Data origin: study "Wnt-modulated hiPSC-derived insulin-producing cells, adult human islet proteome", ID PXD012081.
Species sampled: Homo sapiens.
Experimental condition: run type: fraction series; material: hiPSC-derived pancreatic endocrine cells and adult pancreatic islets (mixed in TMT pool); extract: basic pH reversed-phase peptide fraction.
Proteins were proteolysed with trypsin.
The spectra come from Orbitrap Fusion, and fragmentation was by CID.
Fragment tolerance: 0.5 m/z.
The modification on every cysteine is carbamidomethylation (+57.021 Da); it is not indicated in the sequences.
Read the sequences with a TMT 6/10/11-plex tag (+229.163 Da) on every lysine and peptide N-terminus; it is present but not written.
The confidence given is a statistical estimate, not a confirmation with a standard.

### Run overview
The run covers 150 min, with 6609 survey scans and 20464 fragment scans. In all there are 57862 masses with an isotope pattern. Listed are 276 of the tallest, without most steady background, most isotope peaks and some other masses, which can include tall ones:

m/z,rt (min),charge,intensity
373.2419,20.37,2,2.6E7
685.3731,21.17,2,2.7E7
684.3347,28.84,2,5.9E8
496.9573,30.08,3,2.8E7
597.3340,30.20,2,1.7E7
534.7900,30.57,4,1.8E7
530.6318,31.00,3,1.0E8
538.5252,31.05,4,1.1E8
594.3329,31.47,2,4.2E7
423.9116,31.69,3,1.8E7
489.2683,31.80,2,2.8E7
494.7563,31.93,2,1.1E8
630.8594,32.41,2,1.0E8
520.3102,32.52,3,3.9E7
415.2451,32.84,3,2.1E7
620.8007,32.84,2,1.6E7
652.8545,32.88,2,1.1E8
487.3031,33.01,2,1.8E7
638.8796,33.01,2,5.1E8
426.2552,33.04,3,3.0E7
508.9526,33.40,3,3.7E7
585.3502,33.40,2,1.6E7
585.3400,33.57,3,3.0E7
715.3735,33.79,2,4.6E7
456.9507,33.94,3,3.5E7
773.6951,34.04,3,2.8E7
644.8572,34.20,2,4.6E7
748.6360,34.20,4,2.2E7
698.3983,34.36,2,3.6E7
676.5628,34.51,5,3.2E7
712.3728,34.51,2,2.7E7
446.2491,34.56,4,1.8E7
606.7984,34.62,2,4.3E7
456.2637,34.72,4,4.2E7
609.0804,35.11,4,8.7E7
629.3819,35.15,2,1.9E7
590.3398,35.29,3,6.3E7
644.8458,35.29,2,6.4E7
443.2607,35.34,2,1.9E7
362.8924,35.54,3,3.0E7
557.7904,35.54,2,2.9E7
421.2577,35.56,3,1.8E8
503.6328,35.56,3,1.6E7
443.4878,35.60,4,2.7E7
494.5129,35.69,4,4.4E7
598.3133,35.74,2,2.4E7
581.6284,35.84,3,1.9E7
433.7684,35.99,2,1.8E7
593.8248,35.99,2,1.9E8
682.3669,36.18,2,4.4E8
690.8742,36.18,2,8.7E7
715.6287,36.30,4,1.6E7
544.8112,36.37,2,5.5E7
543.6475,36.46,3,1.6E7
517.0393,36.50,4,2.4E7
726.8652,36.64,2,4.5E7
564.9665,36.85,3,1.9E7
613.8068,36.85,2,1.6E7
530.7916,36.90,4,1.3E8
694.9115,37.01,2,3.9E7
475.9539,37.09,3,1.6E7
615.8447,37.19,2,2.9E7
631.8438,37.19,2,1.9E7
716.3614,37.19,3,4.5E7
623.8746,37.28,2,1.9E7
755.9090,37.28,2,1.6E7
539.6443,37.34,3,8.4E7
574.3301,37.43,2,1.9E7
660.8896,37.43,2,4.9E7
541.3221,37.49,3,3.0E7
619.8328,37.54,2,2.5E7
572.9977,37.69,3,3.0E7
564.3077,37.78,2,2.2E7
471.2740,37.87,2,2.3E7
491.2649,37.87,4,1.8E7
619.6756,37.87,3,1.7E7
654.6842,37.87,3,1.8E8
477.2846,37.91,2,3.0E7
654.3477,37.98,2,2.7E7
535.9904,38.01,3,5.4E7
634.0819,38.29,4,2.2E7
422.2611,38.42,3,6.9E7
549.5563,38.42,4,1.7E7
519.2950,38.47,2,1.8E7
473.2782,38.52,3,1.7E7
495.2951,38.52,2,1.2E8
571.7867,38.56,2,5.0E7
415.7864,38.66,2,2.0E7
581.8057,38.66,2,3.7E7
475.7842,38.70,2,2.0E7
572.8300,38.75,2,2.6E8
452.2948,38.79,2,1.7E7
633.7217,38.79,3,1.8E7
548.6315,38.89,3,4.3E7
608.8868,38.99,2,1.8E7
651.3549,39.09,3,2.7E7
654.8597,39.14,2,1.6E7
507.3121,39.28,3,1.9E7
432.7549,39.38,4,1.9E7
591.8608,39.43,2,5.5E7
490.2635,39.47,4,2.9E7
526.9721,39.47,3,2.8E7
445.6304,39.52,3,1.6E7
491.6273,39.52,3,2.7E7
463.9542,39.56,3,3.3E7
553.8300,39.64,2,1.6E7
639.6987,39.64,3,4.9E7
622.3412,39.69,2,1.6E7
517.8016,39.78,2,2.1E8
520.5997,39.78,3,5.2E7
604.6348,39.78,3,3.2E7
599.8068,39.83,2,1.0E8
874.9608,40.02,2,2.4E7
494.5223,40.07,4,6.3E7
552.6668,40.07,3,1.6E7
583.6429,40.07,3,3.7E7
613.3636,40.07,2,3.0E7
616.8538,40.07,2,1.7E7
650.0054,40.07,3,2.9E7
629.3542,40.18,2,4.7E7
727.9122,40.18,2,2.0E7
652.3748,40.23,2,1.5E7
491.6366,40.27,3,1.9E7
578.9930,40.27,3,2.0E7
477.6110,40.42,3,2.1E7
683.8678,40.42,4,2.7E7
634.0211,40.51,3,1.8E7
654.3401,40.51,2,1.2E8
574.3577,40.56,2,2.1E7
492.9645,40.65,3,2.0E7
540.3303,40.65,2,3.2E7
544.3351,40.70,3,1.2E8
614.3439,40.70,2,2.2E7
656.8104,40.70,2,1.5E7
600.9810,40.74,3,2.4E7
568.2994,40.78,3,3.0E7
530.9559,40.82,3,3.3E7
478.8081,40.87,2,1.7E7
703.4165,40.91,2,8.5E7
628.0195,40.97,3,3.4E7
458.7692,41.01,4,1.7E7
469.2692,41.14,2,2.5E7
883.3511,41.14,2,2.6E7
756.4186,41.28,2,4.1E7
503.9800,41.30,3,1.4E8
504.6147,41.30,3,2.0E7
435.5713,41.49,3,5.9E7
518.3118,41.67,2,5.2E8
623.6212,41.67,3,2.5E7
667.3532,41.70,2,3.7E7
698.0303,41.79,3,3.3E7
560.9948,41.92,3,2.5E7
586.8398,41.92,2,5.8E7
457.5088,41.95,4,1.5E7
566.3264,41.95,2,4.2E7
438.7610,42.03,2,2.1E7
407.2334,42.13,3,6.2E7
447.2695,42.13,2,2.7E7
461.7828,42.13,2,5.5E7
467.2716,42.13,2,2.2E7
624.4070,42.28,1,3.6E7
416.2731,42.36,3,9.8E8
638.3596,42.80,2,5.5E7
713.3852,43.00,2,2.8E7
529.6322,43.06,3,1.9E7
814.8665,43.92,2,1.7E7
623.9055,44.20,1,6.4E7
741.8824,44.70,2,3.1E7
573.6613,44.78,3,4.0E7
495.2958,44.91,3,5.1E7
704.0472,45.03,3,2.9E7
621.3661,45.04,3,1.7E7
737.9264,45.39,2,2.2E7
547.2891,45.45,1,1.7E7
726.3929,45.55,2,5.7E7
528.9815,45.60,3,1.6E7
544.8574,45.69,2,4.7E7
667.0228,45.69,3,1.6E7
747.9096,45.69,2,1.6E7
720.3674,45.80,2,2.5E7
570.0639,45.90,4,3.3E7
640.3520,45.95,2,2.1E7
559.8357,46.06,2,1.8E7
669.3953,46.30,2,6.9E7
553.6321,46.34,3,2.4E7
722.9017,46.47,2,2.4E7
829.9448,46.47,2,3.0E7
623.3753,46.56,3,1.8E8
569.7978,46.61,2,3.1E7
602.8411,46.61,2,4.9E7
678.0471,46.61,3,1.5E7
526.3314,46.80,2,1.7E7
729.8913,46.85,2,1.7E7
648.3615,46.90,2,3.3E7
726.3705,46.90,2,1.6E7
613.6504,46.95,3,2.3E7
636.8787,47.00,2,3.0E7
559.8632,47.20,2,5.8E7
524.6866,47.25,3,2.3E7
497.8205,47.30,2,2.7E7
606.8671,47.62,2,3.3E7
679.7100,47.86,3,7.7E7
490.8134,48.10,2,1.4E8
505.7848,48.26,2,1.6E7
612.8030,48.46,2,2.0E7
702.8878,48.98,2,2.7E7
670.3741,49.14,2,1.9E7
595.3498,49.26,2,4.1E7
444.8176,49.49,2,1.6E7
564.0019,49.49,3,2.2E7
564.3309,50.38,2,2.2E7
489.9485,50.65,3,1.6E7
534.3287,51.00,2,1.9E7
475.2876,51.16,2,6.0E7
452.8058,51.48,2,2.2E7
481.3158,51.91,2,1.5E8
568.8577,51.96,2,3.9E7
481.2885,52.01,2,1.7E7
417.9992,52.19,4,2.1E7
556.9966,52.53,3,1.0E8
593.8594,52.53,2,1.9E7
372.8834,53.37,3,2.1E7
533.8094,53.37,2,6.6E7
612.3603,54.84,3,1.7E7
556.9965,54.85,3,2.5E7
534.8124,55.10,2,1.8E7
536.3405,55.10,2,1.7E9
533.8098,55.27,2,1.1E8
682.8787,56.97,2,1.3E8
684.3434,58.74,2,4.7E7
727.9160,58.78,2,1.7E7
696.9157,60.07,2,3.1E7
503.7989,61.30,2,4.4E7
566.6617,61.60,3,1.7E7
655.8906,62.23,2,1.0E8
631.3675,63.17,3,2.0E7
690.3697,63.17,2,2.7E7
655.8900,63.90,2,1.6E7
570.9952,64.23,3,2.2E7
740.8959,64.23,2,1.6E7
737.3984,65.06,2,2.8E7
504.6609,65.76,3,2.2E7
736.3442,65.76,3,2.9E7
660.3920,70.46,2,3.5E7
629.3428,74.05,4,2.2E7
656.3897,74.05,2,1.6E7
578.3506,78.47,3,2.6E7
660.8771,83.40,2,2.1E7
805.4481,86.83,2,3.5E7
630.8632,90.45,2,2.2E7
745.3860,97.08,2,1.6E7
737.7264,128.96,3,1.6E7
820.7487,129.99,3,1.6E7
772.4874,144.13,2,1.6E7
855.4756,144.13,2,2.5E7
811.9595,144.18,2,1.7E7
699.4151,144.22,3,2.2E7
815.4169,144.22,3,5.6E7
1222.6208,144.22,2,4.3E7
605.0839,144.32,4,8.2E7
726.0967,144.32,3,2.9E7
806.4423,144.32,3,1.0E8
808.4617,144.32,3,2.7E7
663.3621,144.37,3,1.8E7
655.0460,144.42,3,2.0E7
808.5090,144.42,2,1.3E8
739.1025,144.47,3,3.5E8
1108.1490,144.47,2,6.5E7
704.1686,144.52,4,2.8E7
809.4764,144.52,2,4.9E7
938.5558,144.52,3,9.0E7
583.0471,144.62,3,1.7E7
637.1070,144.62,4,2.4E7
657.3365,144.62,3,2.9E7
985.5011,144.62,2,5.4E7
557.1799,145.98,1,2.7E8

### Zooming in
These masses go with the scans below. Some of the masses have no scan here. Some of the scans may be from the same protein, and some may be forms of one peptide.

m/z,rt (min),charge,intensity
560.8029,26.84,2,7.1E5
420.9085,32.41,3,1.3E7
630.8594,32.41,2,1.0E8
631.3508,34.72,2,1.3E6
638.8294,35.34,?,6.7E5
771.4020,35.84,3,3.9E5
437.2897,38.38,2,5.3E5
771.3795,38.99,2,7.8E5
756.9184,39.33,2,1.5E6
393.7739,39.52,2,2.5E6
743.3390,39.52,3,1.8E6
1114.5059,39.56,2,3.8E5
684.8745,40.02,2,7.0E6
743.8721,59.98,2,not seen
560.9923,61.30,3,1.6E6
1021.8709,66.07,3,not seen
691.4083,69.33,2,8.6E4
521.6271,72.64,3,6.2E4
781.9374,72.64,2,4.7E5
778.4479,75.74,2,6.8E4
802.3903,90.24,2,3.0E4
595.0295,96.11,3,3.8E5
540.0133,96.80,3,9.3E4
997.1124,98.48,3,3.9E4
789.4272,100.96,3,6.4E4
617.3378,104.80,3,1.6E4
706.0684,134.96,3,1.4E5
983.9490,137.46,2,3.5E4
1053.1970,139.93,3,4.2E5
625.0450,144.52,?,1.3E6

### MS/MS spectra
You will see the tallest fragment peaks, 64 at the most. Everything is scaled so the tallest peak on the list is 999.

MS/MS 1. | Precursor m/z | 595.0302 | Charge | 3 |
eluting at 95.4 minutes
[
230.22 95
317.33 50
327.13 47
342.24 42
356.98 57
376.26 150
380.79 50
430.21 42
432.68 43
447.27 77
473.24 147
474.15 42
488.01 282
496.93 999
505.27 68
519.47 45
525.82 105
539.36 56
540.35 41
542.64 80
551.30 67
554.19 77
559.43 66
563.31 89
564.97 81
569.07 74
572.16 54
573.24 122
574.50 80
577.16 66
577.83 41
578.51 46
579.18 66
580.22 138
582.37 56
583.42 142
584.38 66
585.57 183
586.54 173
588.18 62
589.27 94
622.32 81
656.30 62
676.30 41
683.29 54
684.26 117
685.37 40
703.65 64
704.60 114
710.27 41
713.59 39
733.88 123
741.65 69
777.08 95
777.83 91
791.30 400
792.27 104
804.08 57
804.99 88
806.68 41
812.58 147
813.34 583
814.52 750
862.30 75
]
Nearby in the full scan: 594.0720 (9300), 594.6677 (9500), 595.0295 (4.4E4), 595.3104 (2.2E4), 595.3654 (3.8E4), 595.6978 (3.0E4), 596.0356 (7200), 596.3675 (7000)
Fragment assignments:
y1 +K: 376.26
y4^2 +QMK: 496.93
y7^2 +FLD: 684.26
y8^2 +V: 733.88
b1 +S: 317.33
b3 +VF: 563.31
b4 +L: 676.30
b5 +D: 791.30
b7^2 +QM: 525.82
b8^2 +K: 704.60
prec-H2O^3: 589.27
b5 M+1: 792.27
Sequence: SVFLDQMKK
Match confidence: almost certain, 99%
Source protein: eIF5-mimic protein 1 (BZW2, Q9Y6E2)

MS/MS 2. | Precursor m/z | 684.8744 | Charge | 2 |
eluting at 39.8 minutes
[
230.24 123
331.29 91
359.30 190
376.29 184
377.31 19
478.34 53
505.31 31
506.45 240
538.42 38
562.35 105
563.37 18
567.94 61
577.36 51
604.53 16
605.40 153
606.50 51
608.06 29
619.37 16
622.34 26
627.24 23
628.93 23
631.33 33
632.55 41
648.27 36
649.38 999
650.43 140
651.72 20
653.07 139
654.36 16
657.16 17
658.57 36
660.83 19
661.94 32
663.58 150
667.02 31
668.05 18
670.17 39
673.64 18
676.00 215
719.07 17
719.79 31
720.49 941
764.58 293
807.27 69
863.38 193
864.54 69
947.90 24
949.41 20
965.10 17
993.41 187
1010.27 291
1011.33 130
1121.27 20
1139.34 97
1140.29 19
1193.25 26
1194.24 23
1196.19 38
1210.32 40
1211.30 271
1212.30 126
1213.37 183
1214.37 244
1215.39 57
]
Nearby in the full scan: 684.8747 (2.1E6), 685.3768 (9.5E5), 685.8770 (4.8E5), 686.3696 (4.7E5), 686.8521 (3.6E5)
Fragment assignments:
y1 +K: 376.29
y2 +E: 505.31
y3 +G: 562.35
y4 +S: 649.38
y5 +D: 764.58
y6 +V: 863.38
y7 +F: 1010.27
b1 +E: 359.30
b2 +F: 506.45
b3 +V: 605.40
b4 +D: 720.49
b5 +S: 807.27
b7 +GE: 993.41
y4-H2O: 631.33
a1: 331.29
a2: 478.34
a3: 577.36
prec-H2O^2: 676.00
y1 M+1: 377.31
y3 M+1: 563.37
b3 M+1: 606.50
y4 M+1: 650.43
y7 M+1: 1011.33
Sequence: EFVDSGEK
Match confidence: almost certain, 99%
Source protein: Proto-oncogene Wnt-1 (WNT1, P04628)

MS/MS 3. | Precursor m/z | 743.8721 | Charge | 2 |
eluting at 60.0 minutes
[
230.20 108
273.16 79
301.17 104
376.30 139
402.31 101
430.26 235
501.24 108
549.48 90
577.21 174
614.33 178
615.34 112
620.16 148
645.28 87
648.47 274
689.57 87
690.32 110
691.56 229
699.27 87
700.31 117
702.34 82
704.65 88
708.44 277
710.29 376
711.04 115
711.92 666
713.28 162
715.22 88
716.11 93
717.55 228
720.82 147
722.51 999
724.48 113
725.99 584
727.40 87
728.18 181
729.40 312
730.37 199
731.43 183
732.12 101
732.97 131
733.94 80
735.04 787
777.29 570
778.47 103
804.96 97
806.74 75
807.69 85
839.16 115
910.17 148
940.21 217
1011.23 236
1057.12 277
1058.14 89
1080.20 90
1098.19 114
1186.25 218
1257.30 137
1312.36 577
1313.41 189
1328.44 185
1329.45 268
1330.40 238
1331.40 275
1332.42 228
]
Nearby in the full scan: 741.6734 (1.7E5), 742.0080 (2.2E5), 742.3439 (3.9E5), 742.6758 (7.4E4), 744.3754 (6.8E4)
Fragment assignments:
y6: 710.29
y7 +E: 839.16
y8 +A: 910.17
y9 +F: 1057.12
y10 +E: 1186.25
b1 +A: 301.17
b2 +E: 430.26
b3 +F: 577.21
b5 +AE: 777.29
b6 +Y: 940.21
b7 +A: 1011.23
b8 +S: 1098.19
b10 +VD: 1312.36
b8-H2O: 1080.20
a1: 273.16
a4: 620.16
prec-H2O^2: 735.04
b5 M+1: 778.47
y9 M+1: 1058.14
b10 M+1: 1313.41
Sequence: AEFAEYASVDR
Match confidence: almost certain, 99%
Source protein: Phosphoprotein associated with glycosphingolipid-enriched microdomains 1 (PAG1, Q9NWQ8)

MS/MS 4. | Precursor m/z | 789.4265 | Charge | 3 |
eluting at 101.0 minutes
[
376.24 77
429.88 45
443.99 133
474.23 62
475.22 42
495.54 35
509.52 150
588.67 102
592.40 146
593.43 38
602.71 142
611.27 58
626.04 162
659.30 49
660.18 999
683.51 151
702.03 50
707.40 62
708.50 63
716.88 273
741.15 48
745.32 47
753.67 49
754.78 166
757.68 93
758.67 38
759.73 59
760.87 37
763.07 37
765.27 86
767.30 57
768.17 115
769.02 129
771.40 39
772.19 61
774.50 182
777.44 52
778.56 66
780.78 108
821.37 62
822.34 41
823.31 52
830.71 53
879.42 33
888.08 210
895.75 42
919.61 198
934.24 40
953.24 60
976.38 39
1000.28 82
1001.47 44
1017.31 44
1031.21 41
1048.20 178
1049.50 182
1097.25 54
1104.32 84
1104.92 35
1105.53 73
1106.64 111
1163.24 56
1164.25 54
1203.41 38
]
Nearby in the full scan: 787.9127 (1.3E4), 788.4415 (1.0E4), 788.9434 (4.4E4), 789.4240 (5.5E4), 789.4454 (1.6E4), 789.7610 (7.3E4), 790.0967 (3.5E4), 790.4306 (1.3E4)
Fragment assignments:
y1 +K: 376.24
y3 +SE: 592.40
y4 +D: 707.40
y7 +N(+0.98)LN: 1049.50
b3 +KLG: 757.68
b4^2 +E: 443.99
b5^2 +M: 509.52
b6^2 +W: 602.71
b8^2 +NN(+0.98): 716.88
b11^2 +LND: 888.08
b2-NH3: 683.51
y3 M+1: 593.43
b3 M+1: 758.67
Sequence: KLGEMWNN(+0.98)LNDSEK
Match confidence: more likely than not, 70%
Lower-ranked matches: KLGEMWN(+0.98)NLNDSEK (less likely, 20%)
Positional isomers that this scan does not fully resolve.
Source protein: High mobility group protein B3 (HMGB3, O15347)

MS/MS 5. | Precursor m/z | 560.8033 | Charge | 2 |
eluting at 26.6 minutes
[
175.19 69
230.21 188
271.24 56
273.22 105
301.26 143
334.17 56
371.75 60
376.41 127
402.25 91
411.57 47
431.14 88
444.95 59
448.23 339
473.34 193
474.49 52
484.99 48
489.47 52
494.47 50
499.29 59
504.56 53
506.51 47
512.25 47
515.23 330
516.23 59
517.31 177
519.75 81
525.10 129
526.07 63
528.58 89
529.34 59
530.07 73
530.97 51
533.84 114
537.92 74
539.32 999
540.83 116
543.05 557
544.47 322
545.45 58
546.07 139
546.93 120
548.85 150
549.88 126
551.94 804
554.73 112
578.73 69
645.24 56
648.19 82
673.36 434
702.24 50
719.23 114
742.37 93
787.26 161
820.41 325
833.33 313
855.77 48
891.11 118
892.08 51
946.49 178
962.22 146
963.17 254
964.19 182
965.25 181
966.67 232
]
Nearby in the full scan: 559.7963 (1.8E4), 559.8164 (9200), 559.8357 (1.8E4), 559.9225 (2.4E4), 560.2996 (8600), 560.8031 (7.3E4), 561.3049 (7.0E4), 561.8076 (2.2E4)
Fragment assignments:
y1 +R: 175.19
y3 +CL: 448.23
y5 +AE: 648.19
y6 +A: 719.23
y7 +T: 820.41
b1 +A: 301.26
b2 +T: 402.25
b3 +A: 473.34
b4 +A: 544.47
b5 +E: 673.36
b6 +C: 833.33
b7 +L: 946.49
y2-NH3: 271.24
y3-NH3: 431.14
y6-NH3: 702.24
a1: 273.22
prec-H2O^2: 551.94
b3 M+1: 474.49
b4 M+1: 545.45
Sequence: ATAAECLR
Match confidence: almost certain, 99%
Source protein: SRSF protein kinase 1 (SRPK1, Q96SB4)

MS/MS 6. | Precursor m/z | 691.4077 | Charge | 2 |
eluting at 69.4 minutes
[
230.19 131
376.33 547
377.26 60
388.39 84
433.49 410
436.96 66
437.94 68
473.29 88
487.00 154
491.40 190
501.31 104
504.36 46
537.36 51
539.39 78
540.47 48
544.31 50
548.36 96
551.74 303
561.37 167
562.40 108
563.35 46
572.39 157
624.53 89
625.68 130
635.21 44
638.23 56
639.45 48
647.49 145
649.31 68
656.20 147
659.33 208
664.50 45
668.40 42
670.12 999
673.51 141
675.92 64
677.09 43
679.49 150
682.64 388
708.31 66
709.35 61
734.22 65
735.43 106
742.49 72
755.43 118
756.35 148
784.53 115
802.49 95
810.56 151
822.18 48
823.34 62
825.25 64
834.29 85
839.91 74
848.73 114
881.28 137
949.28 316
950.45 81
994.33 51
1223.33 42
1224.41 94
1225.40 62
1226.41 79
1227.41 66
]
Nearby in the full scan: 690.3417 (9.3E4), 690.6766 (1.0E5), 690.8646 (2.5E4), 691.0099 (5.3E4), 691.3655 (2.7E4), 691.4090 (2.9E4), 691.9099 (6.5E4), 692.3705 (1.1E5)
Fragment assignments:
y1 +K: 376.33
y2 +G: 433.49
y3 +D: 548.36
y4 +V: 647.49
y5 +Y: 810.56
y6 +A: 881.28
b2 +SA: 388.39
b3 +L: 501.31
b4 +A: 572.39
b5 +Y: 735.43
b6 +V: 834.29
b7 +D: 949.28
a3: 473.29
a4: 544.31
prec-H2O^2: 682.64
y1 M+1: 377.26
b7 M+1: 950.45
Sequence: SALAYVDGK
Match confidence: almost certain, 99%
Source protein: Protein kinase C-binding protein NELL2 (NELL2, Q99435)

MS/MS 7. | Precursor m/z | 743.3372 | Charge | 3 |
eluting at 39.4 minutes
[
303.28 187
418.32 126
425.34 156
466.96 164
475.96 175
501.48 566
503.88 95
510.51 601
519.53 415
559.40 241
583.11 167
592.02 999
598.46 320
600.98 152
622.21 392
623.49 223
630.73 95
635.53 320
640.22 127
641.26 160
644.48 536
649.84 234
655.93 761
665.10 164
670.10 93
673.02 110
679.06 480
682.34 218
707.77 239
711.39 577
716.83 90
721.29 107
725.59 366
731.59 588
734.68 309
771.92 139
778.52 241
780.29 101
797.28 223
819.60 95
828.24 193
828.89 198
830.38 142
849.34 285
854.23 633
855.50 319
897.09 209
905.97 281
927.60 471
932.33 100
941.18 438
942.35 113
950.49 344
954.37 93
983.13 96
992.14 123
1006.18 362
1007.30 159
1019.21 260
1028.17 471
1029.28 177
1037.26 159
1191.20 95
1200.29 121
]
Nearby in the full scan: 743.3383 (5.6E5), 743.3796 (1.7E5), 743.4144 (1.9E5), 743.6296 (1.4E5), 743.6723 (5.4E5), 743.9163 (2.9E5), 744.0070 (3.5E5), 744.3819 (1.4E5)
Fragment assignments:
y2 +QR: 303.28
y3 +D: 418.32
y5 +YT: 682.34
y6 +D: 797.28
y7 +G: 854.23
y8 +S: 941.18
y9 +S: 1028.17
y11^2 +SY: 640.22
y13^2 +AT: 725.59
b6: 849.34
b7 +T: 950.49
b8 +S: 1037.26
b9^2 +Y: 600.98
b10^2 +S: 644.48
b14^2: 855.50
b15^2 +T: 905.97
y6-NH3: 780.29
b7-H2O: 932.33
b16-H2O^2: 954.37
y13-H2O^2 or b12^2: 716.83
y8 M+1: 942.35
y9 M+1: 1029.28
Sequence: CSSTLATSYSSGDYTDQR
Match confidence: almost certain, 99%
Source protein: Neuroendocrine convertase 1 (PCSK1, P29120)

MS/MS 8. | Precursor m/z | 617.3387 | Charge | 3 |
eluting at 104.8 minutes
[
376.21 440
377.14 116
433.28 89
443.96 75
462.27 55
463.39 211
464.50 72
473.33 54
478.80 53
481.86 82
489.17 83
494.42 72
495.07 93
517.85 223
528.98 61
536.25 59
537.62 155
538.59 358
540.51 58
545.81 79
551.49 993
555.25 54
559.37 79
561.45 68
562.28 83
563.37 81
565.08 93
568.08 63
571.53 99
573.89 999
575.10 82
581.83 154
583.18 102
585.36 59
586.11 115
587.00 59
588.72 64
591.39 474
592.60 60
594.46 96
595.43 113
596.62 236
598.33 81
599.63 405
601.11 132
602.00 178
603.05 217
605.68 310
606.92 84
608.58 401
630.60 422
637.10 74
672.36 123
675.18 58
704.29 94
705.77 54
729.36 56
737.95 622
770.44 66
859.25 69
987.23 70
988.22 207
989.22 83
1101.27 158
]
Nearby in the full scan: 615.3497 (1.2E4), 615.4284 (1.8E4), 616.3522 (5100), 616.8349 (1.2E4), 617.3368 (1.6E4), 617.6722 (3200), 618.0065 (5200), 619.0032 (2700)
Fragment assignments:
y1 +K: 376.21
y2 +S: 463.39
y3 +Q: 591.39
y4 +I: 704.29
b6^2: 481.86
b7^2 +L: 538.59
b8^2 +A: 573.89
b9^2 +I: 630.60
b11^2 +QS: 737.95
b3-H2O: 555.25
b8-H2O^2: 565.08
y1 M+1: 377.14
y2 M+1: 464.50
Sequence: EVDEQ(+0.98)MLAIQSK
Match confidence: about even, 50%
Source protein: Tubulin beta-3 chain (TUBB3, Q13509) (or a close relative), if the peptide is right

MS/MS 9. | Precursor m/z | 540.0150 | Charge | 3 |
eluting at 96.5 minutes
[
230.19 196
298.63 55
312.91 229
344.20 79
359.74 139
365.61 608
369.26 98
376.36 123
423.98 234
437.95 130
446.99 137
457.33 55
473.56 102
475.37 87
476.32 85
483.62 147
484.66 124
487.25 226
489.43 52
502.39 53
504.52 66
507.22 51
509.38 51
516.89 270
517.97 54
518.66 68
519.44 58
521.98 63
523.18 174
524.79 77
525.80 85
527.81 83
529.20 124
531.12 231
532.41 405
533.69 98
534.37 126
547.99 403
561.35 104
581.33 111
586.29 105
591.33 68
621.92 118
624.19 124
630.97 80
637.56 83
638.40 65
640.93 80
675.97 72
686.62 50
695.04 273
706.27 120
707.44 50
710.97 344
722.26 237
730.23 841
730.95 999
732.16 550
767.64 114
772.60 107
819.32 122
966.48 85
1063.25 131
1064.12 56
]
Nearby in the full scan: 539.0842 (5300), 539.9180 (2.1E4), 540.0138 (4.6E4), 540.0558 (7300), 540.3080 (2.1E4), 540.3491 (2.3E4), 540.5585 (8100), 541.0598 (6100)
Fragment assignments:
y1 +K: 376.36
y3^2 +LK: 423.98
y4^2 +W: 516.89
y5^2 +E: 581.33
b1 +N: 344.20
b2 +I: 457.33
b3 +E: 586.29
b4 +W: 772.60
b6^2 +LK: 621.92
prec-H2O^3: 534.37
Sequence: NIEWLKK
Match confidence: highly likely, 90%
Source protein: Secretogranin-3 (SCG3, Q8WXD2)

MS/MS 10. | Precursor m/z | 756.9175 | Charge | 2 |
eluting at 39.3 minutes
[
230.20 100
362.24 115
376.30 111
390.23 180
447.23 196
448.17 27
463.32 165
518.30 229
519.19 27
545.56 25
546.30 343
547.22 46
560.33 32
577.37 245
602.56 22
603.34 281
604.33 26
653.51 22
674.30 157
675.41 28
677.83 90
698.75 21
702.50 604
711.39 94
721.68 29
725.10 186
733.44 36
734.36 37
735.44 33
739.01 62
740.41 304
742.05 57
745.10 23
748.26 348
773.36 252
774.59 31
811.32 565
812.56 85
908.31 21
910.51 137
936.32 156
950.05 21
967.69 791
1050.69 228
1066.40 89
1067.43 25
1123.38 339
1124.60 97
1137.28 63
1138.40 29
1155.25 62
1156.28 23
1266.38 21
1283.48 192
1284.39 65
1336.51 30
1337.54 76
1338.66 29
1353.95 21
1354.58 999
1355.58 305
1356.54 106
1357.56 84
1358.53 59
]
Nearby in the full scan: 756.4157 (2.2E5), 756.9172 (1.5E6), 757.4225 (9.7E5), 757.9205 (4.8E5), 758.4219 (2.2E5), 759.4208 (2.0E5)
Fragment assignments:
y1 +K: 376.30
y2 +S: 463.32
y3 +N: 577.37
y4 +Y: 740.41
y5 +A: 811.32
y6 +V: 910.51
y7 +G: 967.69
b1 +C: 390.23
b2 +G: 447.23
b3 +V: 546.30
b4 +G: 603.34
b5 +V: 702.50
b6 +A: 773.36
y3-NH3: 560.33
a1: 362.24
a3: 518.30
prec-H2O^2: 748.26
b2 M+1: 448.17
b3 M+1: 547.22
b4 M+1: 604.33
Sequence: CGVGVAYNSK
Match confidence: almost certain, 99%
Source protein: Neuroendocrine convertase 1 (PCSK1, P29120) (or a close relative)

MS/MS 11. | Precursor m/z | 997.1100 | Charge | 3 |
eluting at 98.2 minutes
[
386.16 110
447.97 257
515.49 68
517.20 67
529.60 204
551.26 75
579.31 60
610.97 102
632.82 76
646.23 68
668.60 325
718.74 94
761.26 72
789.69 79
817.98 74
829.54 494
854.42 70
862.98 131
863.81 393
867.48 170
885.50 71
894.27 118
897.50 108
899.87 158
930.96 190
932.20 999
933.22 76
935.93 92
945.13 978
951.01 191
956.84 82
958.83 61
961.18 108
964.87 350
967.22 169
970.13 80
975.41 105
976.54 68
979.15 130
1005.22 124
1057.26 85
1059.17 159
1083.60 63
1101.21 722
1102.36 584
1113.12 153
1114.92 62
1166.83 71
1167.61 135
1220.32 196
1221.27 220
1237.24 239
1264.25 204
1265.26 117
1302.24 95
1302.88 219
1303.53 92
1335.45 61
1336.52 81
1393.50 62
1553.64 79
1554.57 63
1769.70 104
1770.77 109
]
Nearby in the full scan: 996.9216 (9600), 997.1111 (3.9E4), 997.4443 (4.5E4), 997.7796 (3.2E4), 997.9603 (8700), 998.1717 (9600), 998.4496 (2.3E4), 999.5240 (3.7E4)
Fragment assignments:
y3 +PNR: 386.16
y4 +M: 517.20
y5 +E: 646.23
y9: 1101.21
y10 +Y: 1264.25
y10^2: 632.82
y11 +E: 1393.50
y12 +C: 1553.64
y14 +N(+0.98)T: 1769.70
y14^2: 885.50
y15^2 +Y: 967.22
b3 +IVH: 579.31
b6 +SLD: 894.27
b6^2: 447.97
b7 +Y: 1057.26
b7^2: 529.60
b8 +Y: 1220.32
b8^2: 610.97
b9 +N(+0.98): 1335.45
b9^2: 668.60
b10^2 +T: 718.74
b12^2 +CE: 863.81
b13^2 +Y: 945.13
b16^2 +PNE: 1114.92
b18^2 +DE: 1237.24
b19^2 +M: 1302.88
b11-H2O^2: 789.69
b12-H2O^2: 854.42
b13-H2O^2: 935.93
y9 M+1: 1102.36
y10 M+1: 1265.26
y12 M+1: 1554.57
y14 M+1: 1770.77
Sequence: IVHSLDYYN(+0.98)TCEYPNEDEMPNR
Match confidence: almost certain, 98%
Source protein: Serrate RNA effector molecule homolog (SRRT, Q9BXP5)

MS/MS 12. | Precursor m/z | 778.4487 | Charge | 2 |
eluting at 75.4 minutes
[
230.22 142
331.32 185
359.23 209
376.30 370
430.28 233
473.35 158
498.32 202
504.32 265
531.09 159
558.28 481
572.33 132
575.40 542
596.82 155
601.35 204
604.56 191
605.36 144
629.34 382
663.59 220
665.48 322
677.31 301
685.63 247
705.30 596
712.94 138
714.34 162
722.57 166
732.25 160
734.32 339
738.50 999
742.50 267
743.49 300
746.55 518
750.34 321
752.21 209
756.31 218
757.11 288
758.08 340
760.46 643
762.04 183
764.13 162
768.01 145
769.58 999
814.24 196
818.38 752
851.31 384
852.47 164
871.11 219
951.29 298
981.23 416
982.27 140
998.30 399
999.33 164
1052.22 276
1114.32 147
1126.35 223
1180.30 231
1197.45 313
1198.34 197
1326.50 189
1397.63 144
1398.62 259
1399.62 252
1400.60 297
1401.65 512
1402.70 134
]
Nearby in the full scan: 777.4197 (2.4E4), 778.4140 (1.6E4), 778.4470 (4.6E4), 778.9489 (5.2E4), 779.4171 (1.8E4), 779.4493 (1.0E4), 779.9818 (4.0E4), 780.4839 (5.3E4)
Fragment assignments:
y1 +K: 376.30
y2 +Q: 504.32
y3 +A: 575.40
y4 +Y: 738.50
y5 +L: 851.31
y6 +F: 998.30
y7 +Q: 1126.35
y8 +A: 1197.45
b1 +E: 359.23
b2 +A: 430.28
b3 +Q: 558.28
b4 +F: 705.30
b5 +L: 818.38
b6 +Y: 981.23
a1: 331.32
prec-H2O^2: 769.58
y5 M+1: 852.47
b6 M+1: 982.27
y6 M+1: 999.33
y8 M+1: 1198.34
Sequence: EAQFLYAQK
Match confidence: almost certain, 99%
Source protein: AT-rich interactive domain-containing protein 3B (ARID3B, Q8IVW6)

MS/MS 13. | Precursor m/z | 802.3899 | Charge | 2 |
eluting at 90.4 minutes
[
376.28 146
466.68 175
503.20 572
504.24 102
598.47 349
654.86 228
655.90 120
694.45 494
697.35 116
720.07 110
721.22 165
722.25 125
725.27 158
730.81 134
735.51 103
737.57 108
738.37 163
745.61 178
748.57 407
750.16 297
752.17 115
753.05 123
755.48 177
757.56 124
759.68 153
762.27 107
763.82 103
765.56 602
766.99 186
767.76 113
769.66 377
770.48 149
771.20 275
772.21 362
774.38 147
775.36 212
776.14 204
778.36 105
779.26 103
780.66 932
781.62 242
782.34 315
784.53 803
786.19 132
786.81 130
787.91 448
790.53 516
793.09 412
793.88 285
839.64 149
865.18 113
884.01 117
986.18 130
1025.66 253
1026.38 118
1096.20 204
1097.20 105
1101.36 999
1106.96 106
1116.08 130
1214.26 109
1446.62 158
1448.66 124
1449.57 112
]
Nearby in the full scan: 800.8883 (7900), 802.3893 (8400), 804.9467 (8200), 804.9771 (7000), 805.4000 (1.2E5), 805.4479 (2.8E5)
Fragment assignments:
y4: 503.20
y6 +FD: 765.56
y9 +FGG: 1026.38
b4: 725.27
b5 +G: 782.34
b8 +GFD: 1101.36
a4: 697.35
prec-H2O^2: 793.09
y4 M+1: 504.24
Sequence: TCSFGGFDLTNR
Match confidence: almost certain, 99%
Source protein: SAM and SH3 domain-containing protein 1 (SASH1, O94885)

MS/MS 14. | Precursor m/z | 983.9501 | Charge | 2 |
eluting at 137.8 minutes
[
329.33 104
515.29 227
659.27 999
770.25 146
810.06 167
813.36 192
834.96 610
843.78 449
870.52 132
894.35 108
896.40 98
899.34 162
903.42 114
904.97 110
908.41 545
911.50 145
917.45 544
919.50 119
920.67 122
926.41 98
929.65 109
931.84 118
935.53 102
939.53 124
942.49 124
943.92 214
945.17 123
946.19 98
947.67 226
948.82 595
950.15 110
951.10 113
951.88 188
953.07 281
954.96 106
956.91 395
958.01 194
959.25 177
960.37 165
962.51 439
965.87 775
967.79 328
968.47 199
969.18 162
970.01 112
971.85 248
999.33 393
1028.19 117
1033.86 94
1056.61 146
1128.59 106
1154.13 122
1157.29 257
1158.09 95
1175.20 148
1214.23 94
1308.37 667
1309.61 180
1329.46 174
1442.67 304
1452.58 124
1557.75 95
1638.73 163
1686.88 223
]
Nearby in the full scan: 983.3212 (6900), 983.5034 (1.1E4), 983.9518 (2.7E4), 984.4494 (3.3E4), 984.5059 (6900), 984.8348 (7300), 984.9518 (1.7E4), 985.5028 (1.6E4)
Fragment assignments:
y7: 810.06
y8 +T: 911.50
y9 +G: 968.47
y11 +GE: 1154.13
y13 +PG: 1308.37
y15 +GS: 1452.58
y16 +W: 1638.73
b1 +V: 329.33
b2 +W: 515.29
b4 +GS: 659.27
b6 +PG: 813.36
b7 +G: 870.52
b8 +E: 999.33
b9 +G: 1056.61
b12 +TGD: 1329.46
b13 +L: 1442.67
b14 +D: 1557.75
b15 +E: 1686.88
Sequence: VWGSPGGEGTGDLDEFD
Match confidence: almost certain, 99%
Source protein: Protein OS-9 (OS9, Q13438)

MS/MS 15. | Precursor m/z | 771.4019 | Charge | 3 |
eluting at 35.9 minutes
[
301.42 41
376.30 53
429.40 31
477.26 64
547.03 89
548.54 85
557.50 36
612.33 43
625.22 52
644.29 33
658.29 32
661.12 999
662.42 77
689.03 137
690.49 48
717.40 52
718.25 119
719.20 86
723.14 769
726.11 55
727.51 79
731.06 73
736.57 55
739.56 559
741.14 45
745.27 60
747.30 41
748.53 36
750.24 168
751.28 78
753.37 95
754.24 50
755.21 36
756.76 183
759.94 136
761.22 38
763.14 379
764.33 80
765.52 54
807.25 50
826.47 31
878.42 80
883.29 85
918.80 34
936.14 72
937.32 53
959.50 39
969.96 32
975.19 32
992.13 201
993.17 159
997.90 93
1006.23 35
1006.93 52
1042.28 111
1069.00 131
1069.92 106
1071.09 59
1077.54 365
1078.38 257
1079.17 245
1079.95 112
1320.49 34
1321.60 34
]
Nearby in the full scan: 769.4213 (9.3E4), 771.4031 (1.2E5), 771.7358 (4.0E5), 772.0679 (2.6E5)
Fragment assignments:
y2 +TK: 477.26
y5 +TNA: 763.14
y7 +ND: 992.13
y10^2 +RLD: 689.03
y11^2 +E: 753.37
y15^2: 1006.23
b5: 807.25
b6 +E: 936.14
b7^2 +R: 547.03
b9 +LD: 1320.49
b9^2: 661.12
b10^2 +N: 718.25
b13^2 +DTN: 883.29
y15-NH3^2 or y15-H2O^2: 997.90
y5 M+1: 764.33
b6 M+1: 937.32
y7 M+1: 993.17
b9 M+1: 1321.60
Sequence: AQQSYERLDNDTNATK
Match confidence: almost certain, 99%
Source protein: Formin-binding protein 1-like (FNBP1L, Q5T0N5)

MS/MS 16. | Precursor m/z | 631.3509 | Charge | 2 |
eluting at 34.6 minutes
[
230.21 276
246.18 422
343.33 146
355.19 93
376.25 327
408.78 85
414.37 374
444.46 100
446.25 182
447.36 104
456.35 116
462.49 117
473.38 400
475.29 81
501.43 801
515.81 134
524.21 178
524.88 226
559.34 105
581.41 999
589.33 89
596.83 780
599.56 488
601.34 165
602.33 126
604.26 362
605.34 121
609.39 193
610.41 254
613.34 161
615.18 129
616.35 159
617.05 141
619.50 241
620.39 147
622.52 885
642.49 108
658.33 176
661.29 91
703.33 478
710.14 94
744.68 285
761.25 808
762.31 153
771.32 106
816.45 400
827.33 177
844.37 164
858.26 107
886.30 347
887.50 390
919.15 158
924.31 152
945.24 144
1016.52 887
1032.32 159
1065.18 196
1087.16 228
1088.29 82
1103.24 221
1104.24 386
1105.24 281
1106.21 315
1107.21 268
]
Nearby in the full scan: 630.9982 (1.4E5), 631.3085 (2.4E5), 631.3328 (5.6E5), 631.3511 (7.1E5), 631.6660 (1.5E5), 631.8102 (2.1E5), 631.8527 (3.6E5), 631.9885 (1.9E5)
Fragment assignments:
y2 +AR: 246.18
y4 +AQ(+0.98): 446.25
y5 +I: 559.34
y6 +V: 658.33
y9^2 +SAE: 473.38
b3 +SSA: 475.29
b4 +E: 604.26
b5 +V: 703.33
b6 +I: 816.45
b7 +A: 887.50
b8 +Q(+0.98): 1016.52
a2: 376.25
prec-H2O^2: 622.52
b4 M+1: 605.34
Sequence: SSAEVIAQ(+0.98)AR
Match confidence: almost certain, 99%
Source protein: Dihydropyrimidinase-related protein 2 (DPYSL2, Q16555)

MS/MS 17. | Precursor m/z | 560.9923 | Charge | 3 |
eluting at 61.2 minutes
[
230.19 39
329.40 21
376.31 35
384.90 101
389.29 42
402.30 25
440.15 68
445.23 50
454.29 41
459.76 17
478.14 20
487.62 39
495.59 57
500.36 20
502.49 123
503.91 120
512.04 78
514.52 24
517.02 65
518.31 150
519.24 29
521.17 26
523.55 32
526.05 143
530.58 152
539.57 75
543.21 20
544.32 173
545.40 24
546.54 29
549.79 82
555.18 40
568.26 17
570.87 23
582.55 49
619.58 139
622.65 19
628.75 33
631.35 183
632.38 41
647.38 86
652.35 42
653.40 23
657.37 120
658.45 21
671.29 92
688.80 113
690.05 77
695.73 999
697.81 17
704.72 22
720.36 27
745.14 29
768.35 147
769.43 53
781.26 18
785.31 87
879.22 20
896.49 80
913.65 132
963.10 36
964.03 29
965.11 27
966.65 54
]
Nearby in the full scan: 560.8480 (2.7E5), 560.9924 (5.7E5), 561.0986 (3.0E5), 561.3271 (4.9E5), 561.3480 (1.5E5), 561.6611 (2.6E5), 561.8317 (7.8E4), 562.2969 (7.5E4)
Fragment assignments:
y3 +TLR: 389.29
y4 +E: 518.31
y5 +L: 631.35
y6 +H: 768.35
y6^2: 384.90
y7 +Q: 896.49
b2 +NT: 445.23
b3 +V: 544.32
b4 +L: 657.37
b5 +Q: 785.31
b6 +Q: 913.65
b7^2 +H: 526.05
y4-H2O: 500.36
y8-H2O^2: 503.91
y4 M+1: 519.24
b3 M+1: 545.40
y5 M+1: 632.38
b4 M+1: 658.45
y6 M+1: 769.43
Sequence: NTVLQQHLETLR
Match confidence: almost certain, 99%
Source protein: High mobility group protein 20A (HMG20A, Q9NP66)

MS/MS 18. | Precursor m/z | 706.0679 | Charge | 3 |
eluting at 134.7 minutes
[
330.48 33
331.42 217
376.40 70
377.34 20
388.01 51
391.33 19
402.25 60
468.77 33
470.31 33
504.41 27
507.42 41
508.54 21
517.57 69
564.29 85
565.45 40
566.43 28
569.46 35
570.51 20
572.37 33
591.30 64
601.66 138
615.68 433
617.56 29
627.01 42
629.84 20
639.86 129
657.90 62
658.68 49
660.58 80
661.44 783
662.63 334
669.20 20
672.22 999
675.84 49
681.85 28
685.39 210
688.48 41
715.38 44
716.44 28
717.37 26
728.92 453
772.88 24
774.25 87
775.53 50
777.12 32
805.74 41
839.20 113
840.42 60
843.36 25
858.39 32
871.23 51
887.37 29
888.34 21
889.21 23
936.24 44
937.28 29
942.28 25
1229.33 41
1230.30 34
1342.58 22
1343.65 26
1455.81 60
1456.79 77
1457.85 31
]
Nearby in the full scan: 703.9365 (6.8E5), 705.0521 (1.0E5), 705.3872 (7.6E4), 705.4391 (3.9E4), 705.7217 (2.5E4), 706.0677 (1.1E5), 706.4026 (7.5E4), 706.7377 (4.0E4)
Fragment assignments:
y1 +K: 376.40
y2 +M: 507.42
y3 +G: 564.29
y4 +P: 661.44
y4^2: 331.42
y10^2: 639.86
y13^2 +PP(+15.99)G: 772.88
b2 +GD: 402.25
b4 +P(+15.99)G: 572.37
b8^2: 468.77
b11^2 +PPV: 615.68
b12 +I: 1342.58
b12^2: 672.22
b13 +L: 1455.81
b14^2 +P: 777.12
y1 M+1: 377.34
y3 M+1: 565.45
y4 M+1: 662.63
Sequence: GDP(+15.99)GPP(+15.99)GPPPVILPGMK
Match confidence: less likely, 35%
Lower-ranked matches: GDP(+15.99)GP(+15.99)PGPPPVILPGMK (less likely, 35%)
Positional isomers that this scan does not fully resolve.
Source protein: Collagen alpha-2(IV) chain (COL4A2, P08572), if the peptide is right

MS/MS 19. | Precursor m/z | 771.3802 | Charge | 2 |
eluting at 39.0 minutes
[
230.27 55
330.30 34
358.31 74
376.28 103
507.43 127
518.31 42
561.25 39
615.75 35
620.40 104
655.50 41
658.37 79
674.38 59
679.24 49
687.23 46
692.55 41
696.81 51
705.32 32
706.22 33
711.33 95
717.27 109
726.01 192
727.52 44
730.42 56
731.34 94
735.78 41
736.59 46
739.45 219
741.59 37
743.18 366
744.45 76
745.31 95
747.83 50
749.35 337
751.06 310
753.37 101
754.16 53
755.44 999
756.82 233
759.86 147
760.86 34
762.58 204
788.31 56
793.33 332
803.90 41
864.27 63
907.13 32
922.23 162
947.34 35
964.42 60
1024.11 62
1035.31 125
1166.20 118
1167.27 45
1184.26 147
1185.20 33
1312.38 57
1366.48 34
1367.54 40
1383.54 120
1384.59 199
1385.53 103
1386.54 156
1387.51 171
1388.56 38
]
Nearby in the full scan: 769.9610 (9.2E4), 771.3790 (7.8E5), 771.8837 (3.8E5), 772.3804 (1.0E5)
Fragment assignments:
y1 +K: 376.28
y2 +M: 507.43
y3 +I: 620.40
y4 +E: 749.35
y5 +D: 864.27
y7 +CC: 1184.26
b2 +QC: 518.31
b4 +CD: 793.33
b5 +E: 922.23
b6 +I: 1035.31
b7 +M: 1166.20
y4-H2O: 731.34
a1: 330.30
prec-H2O^2: 762.58
b7 M+1: 1167.27
y7 M+1: 1185.20
Sequence: QCCDEIMK
Match confidence: almost certain, 99%
Source protein: Rhotekin (RTKN, Q9BST9)

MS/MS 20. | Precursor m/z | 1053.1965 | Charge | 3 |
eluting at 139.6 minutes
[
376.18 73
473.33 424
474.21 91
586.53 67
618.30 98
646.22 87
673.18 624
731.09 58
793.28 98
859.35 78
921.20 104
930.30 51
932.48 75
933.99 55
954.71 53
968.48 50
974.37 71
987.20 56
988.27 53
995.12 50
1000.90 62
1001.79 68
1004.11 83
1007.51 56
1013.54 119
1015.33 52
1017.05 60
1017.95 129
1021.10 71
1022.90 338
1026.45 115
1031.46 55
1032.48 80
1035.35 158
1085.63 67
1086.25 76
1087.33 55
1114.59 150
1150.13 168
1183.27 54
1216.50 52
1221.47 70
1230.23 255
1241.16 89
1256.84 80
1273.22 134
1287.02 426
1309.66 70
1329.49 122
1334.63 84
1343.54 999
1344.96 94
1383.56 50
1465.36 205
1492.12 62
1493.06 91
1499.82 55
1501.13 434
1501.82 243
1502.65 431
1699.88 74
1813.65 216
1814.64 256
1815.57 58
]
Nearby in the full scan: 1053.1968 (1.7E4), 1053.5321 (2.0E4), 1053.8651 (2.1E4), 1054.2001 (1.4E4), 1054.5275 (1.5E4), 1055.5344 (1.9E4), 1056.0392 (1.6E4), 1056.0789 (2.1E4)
Fragment assignments:
y1 +K: 376.18
y2 +P: 473.33
y3 +L: 586.53
y5 +CL: 859.35
y6 +A: 930.30
y8 +KG: 1344.96
y8^2: 673.18
y13^2: 974.37
y16^2 +QEC: 1183.27
y17^2 +F: 1256.84
b4: 646.22
b5 +F: 793.28
b6 +Q: 921.20
b13: 1813.65
b14^2 +K: 1086.25
b15^2 +G: 1114.59
b16^2 +A: 1150.13
b17^2 +C: 1230.23
b18^2 +L: 1287.02
b19^2 +L: 1343.54
b7-H2O: 1032.48
a4: 618.30
y2 M+1: 474.21
b13 M+1: 1814.64
Sequence: YN(-17.03)GVFQECCQAEDKGACLLPK
Match confidence: more likely than not, 70%
Source protein: Albumin (ALB, P02769, Bos taurus), a common contaminant, if the peptide is right

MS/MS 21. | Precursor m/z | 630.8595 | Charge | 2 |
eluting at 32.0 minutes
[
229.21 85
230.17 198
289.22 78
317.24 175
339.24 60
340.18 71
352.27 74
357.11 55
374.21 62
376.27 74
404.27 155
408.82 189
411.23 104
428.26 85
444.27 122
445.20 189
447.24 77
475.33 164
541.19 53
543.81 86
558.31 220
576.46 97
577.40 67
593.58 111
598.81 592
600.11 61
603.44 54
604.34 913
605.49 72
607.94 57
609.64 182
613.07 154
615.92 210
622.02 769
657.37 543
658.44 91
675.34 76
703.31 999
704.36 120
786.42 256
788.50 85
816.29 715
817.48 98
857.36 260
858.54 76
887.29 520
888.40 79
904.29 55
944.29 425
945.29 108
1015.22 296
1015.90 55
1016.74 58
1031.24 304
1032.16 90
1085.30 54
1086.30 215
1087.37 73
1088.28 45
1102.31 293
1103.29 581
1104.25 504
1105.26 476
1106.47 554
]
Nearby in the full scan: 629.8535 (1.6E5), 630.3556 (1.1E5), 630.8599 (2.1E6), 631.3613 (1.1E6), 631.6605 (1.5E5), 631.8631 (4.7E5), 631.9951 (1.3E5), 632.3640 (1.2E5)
Against scan 16, the neutral mass is about 0.98 Da lighter. The peaks in common include that scan's b3, b4, b5, b6 and b7.
Fragment assignments:
y3 +QAR: 374.21
y4 +A: 445.20
y5 +I: 558.31
y6 +V: 657.37
y7 +E: 786.42
y8 +A: 857.36
y9 +S: 944.29
b1 +S: 317.24
b2 +S: 404.27
b3 +A: 475.33
b4 +E: 604.34
b5 +V: 703.31
b6 +I: 816.29
b7 +A: 887.29
b9 +QA: 1086.30
y3-NH3: 357.11
y4-NH3: 428.26
y5-NH3: 541.19
a1: 289.22
a2: 376.27
a3: 447.24
a5: 675.34
prec-H2O^2: 622.02
b4 M+1: 605.49
y6 M+1: 658.44
b5 M+1: 704.36
b6 M+1: 817.48
y8 M+1: 858.54
b7 M+1: 888.40
y9 M+1: 945.29
b9 M+1: 1087.37
Sequence: SSAEVIAQAR
Match confidence: almost certain, 99%
Source protein: Dihydropyrimidinase-related protein 2 (DPYSL2, Q16555)

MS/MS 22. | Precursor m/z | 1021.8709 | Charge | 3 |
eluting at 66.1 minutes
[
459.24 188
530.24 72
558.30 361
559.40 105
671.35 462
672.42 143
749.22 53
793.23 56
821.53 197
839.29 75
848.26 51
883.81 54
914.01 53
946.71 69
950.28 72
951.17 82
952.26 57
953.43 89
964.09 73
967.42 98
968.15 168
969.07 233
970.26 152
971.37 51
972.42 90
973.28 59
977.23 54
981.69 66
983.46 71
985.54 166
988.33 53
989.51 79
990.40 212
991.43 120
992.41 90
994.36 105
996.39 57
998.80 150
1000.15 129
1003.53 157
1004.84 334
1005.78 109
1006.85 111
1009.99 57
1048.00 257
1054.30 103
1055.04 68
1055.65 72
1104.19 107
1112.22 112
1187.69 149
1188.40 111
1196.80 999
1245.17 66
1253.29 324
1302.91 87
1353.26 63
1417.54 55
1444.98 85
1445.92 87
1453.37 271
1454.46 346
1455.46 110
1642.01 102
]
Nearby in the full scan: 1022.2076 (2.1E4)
Fragment assignments:
y15^2: 1004.84
y16^2 +T: 1055.65
y19^2 +PAN: 1196.80
y20^2 +L: 1253.29
y21^2 +V: 1302.91
y22^2 +T: 1353.26
b3 +GAT: 459.24
b4 +V: 558.30
b5 +L: 671.35
b7 +PA: 839.29
b8 +N: 953.43
b17^2: 990.40
b18^2 +D: 1048.00
b19^2 +Q: 1112.22
y6-H2O: 950.28
y19-H2O^2: 1187.69
b17-H2O^2: 981.69
a4: 530.24
b7-H2O or y11^2: 821.53
b4 M+1: 559.40
b5 M+1: 672.42
Sequence: GATVLPANTPGNVGSGKDQCCSGK as its M+1 isotope
Match confidence: almost certain, 99%
Source protein: Oxysterol-binding protein 1 (OSBP, P22059)

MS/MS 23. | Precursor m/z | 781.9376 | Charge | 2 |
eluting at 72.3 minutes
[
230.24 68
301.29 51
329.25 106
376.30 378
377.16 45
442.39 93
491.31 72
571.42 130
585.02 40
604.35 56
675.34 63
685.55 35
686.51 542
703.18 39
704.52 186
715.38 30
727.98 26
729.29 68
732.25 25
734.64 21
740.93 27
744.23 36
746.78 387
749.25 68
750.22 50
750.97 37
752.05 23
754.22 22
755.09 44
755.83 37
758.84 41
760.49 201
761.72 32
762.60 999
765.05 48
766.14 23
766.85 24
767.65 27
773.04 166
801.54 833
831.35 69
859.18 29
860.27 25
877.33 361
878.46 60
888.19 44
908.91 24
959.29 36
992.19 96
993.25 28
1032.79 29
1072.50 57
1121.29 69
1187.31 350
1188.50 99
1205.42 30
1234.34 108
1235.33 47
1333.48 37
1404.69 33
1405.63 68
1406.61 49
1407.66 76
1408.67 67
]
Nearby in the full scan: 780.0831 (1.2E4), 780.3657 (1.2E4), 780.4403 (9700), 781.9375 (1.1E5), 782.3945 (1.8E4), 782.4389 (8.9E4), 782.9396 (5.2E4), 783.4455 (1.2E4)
Fragment assignments:
y1 +K: 376.30
y2 +D: 491.31
y3 +L: 604.35
y4 +A: 675.34
y5 +S: 762.60
y6 +N(+0.98): 877.33
y7 +D: 992.19
y9 +LE: 1234.34
b1 +V: 329.25
b2 +L: 442.39
b3 +E: 571.42
b4 +D: 686.51
b5 +N(+0.98): 801.54
b8 +SAL: 1072.50
a1: 301.29
prec-H2O^2: 773.04
y1 M+1: 377.16
y6 M+1: 878.46
y7 M+1: 993.25
y9 M+1: 1235.33
Sequence: VLEDN(+0.98)SALDK
Match confidence: almost certain, 99%
Source protein: Dipeptidyl peptidase 4 (DPP4, P27487)

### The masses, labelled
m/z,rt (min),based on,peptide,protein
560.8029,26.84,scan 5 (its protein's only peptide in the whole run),ATAAECLR,SRPK1 (rests on one peptide)
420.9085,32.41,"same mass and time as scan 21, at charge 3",SSAEVIAQAR,DPYSL2
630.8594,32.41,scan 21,SSAEVIAQAR,DPYSL2
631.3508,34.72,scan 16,SSAEVIAQ(+0.98)AR,DPYSL2
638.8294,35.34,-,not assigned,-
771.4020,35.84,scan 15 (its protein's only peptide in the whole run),AQQSYERLDNDTNATK,FNBP1L (rests on one peptide)
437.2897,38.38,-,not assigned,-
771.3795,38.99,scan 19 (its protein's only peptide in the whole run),QCCDEIMK,RTKN (rests on one peptide)
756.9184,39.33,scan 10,CGVGVAYNSK,PCSK1 (or a close relative)
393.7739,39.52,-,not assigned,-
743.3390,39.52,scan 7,CSSTLATSYSSGDYTDQR,PCSK1
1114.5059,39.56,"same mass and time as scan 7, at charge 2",CSSTLATSYSSGDYTDQR,PCSK1
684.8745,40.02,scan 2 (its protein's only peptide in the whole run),EFVDSGEK,WNT1 (rests on one peptide)
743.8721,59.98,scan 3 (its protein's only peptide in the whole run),AEFAEYASVDR,PAG1 (rests on one peptide)
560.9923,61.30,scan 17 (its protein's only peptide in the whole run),NTVLQQHLETLR,HMG20A (rests on one peptide)
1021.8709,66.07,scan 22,GATVLPANTPGNVGSGKDQCCSGK as its M+1 isotope,OSBP
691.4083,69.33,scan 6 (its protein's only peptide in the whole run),SALAYVDGK,NELL2 (rests on one peptide)
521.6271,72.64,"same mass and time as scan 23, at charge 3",VLEDN(+0.98)SALDK,DPP4
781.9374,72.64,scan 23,VLEDN(+0.98)SALDK,DPP4
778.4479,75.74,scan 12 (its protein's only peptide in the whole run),EAQFLYAQK,ARID3B (rests on one peptide)
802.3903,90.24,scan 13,TCSFGGFDLTNR,SASH1
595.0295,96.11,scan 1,SVFLDQMKK,BZW2
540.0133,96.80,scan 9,NIEWLKK,SCG3
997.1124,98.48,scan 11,IVHSLDYYN(+0.98)TCEYPNEDEMPNR,SRRT
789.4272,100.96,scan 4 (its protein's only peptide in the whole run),KLGEMWNN(+0.98)LNDSEK (site uncertain),HMGB3 (rests on one peptide)
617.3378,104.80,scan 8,EVDEQ(+0.98)MLAIQSK (uncertain),"TUBB3 (or a close relative), if the peptide is right"
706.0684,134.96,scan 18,GDP(+15.99)GPP(+15.99)GPPPVILPGMK (only a guess),"COL4A2, if the peptide is right"
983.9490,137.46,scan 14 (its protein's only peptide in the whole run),VWGSPGGEGTGDLDEFD,OS9 (rests on one peptide)
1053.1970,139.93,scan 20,YN(-17.03)GVFQECCQAEDKGACLLPK (uncertain),"ALB of Bos taurus, a contaminant, if the peptide is right"
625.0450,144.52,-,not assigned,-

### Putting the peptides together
- Scans 7 and 10: 2 peptides of Neuroendocrine convertase 1 (PCSK1, P29120). These scans cover residues 225-234 and 347-364 of its 753 residues. 1 of the peptides could also come from a close relative.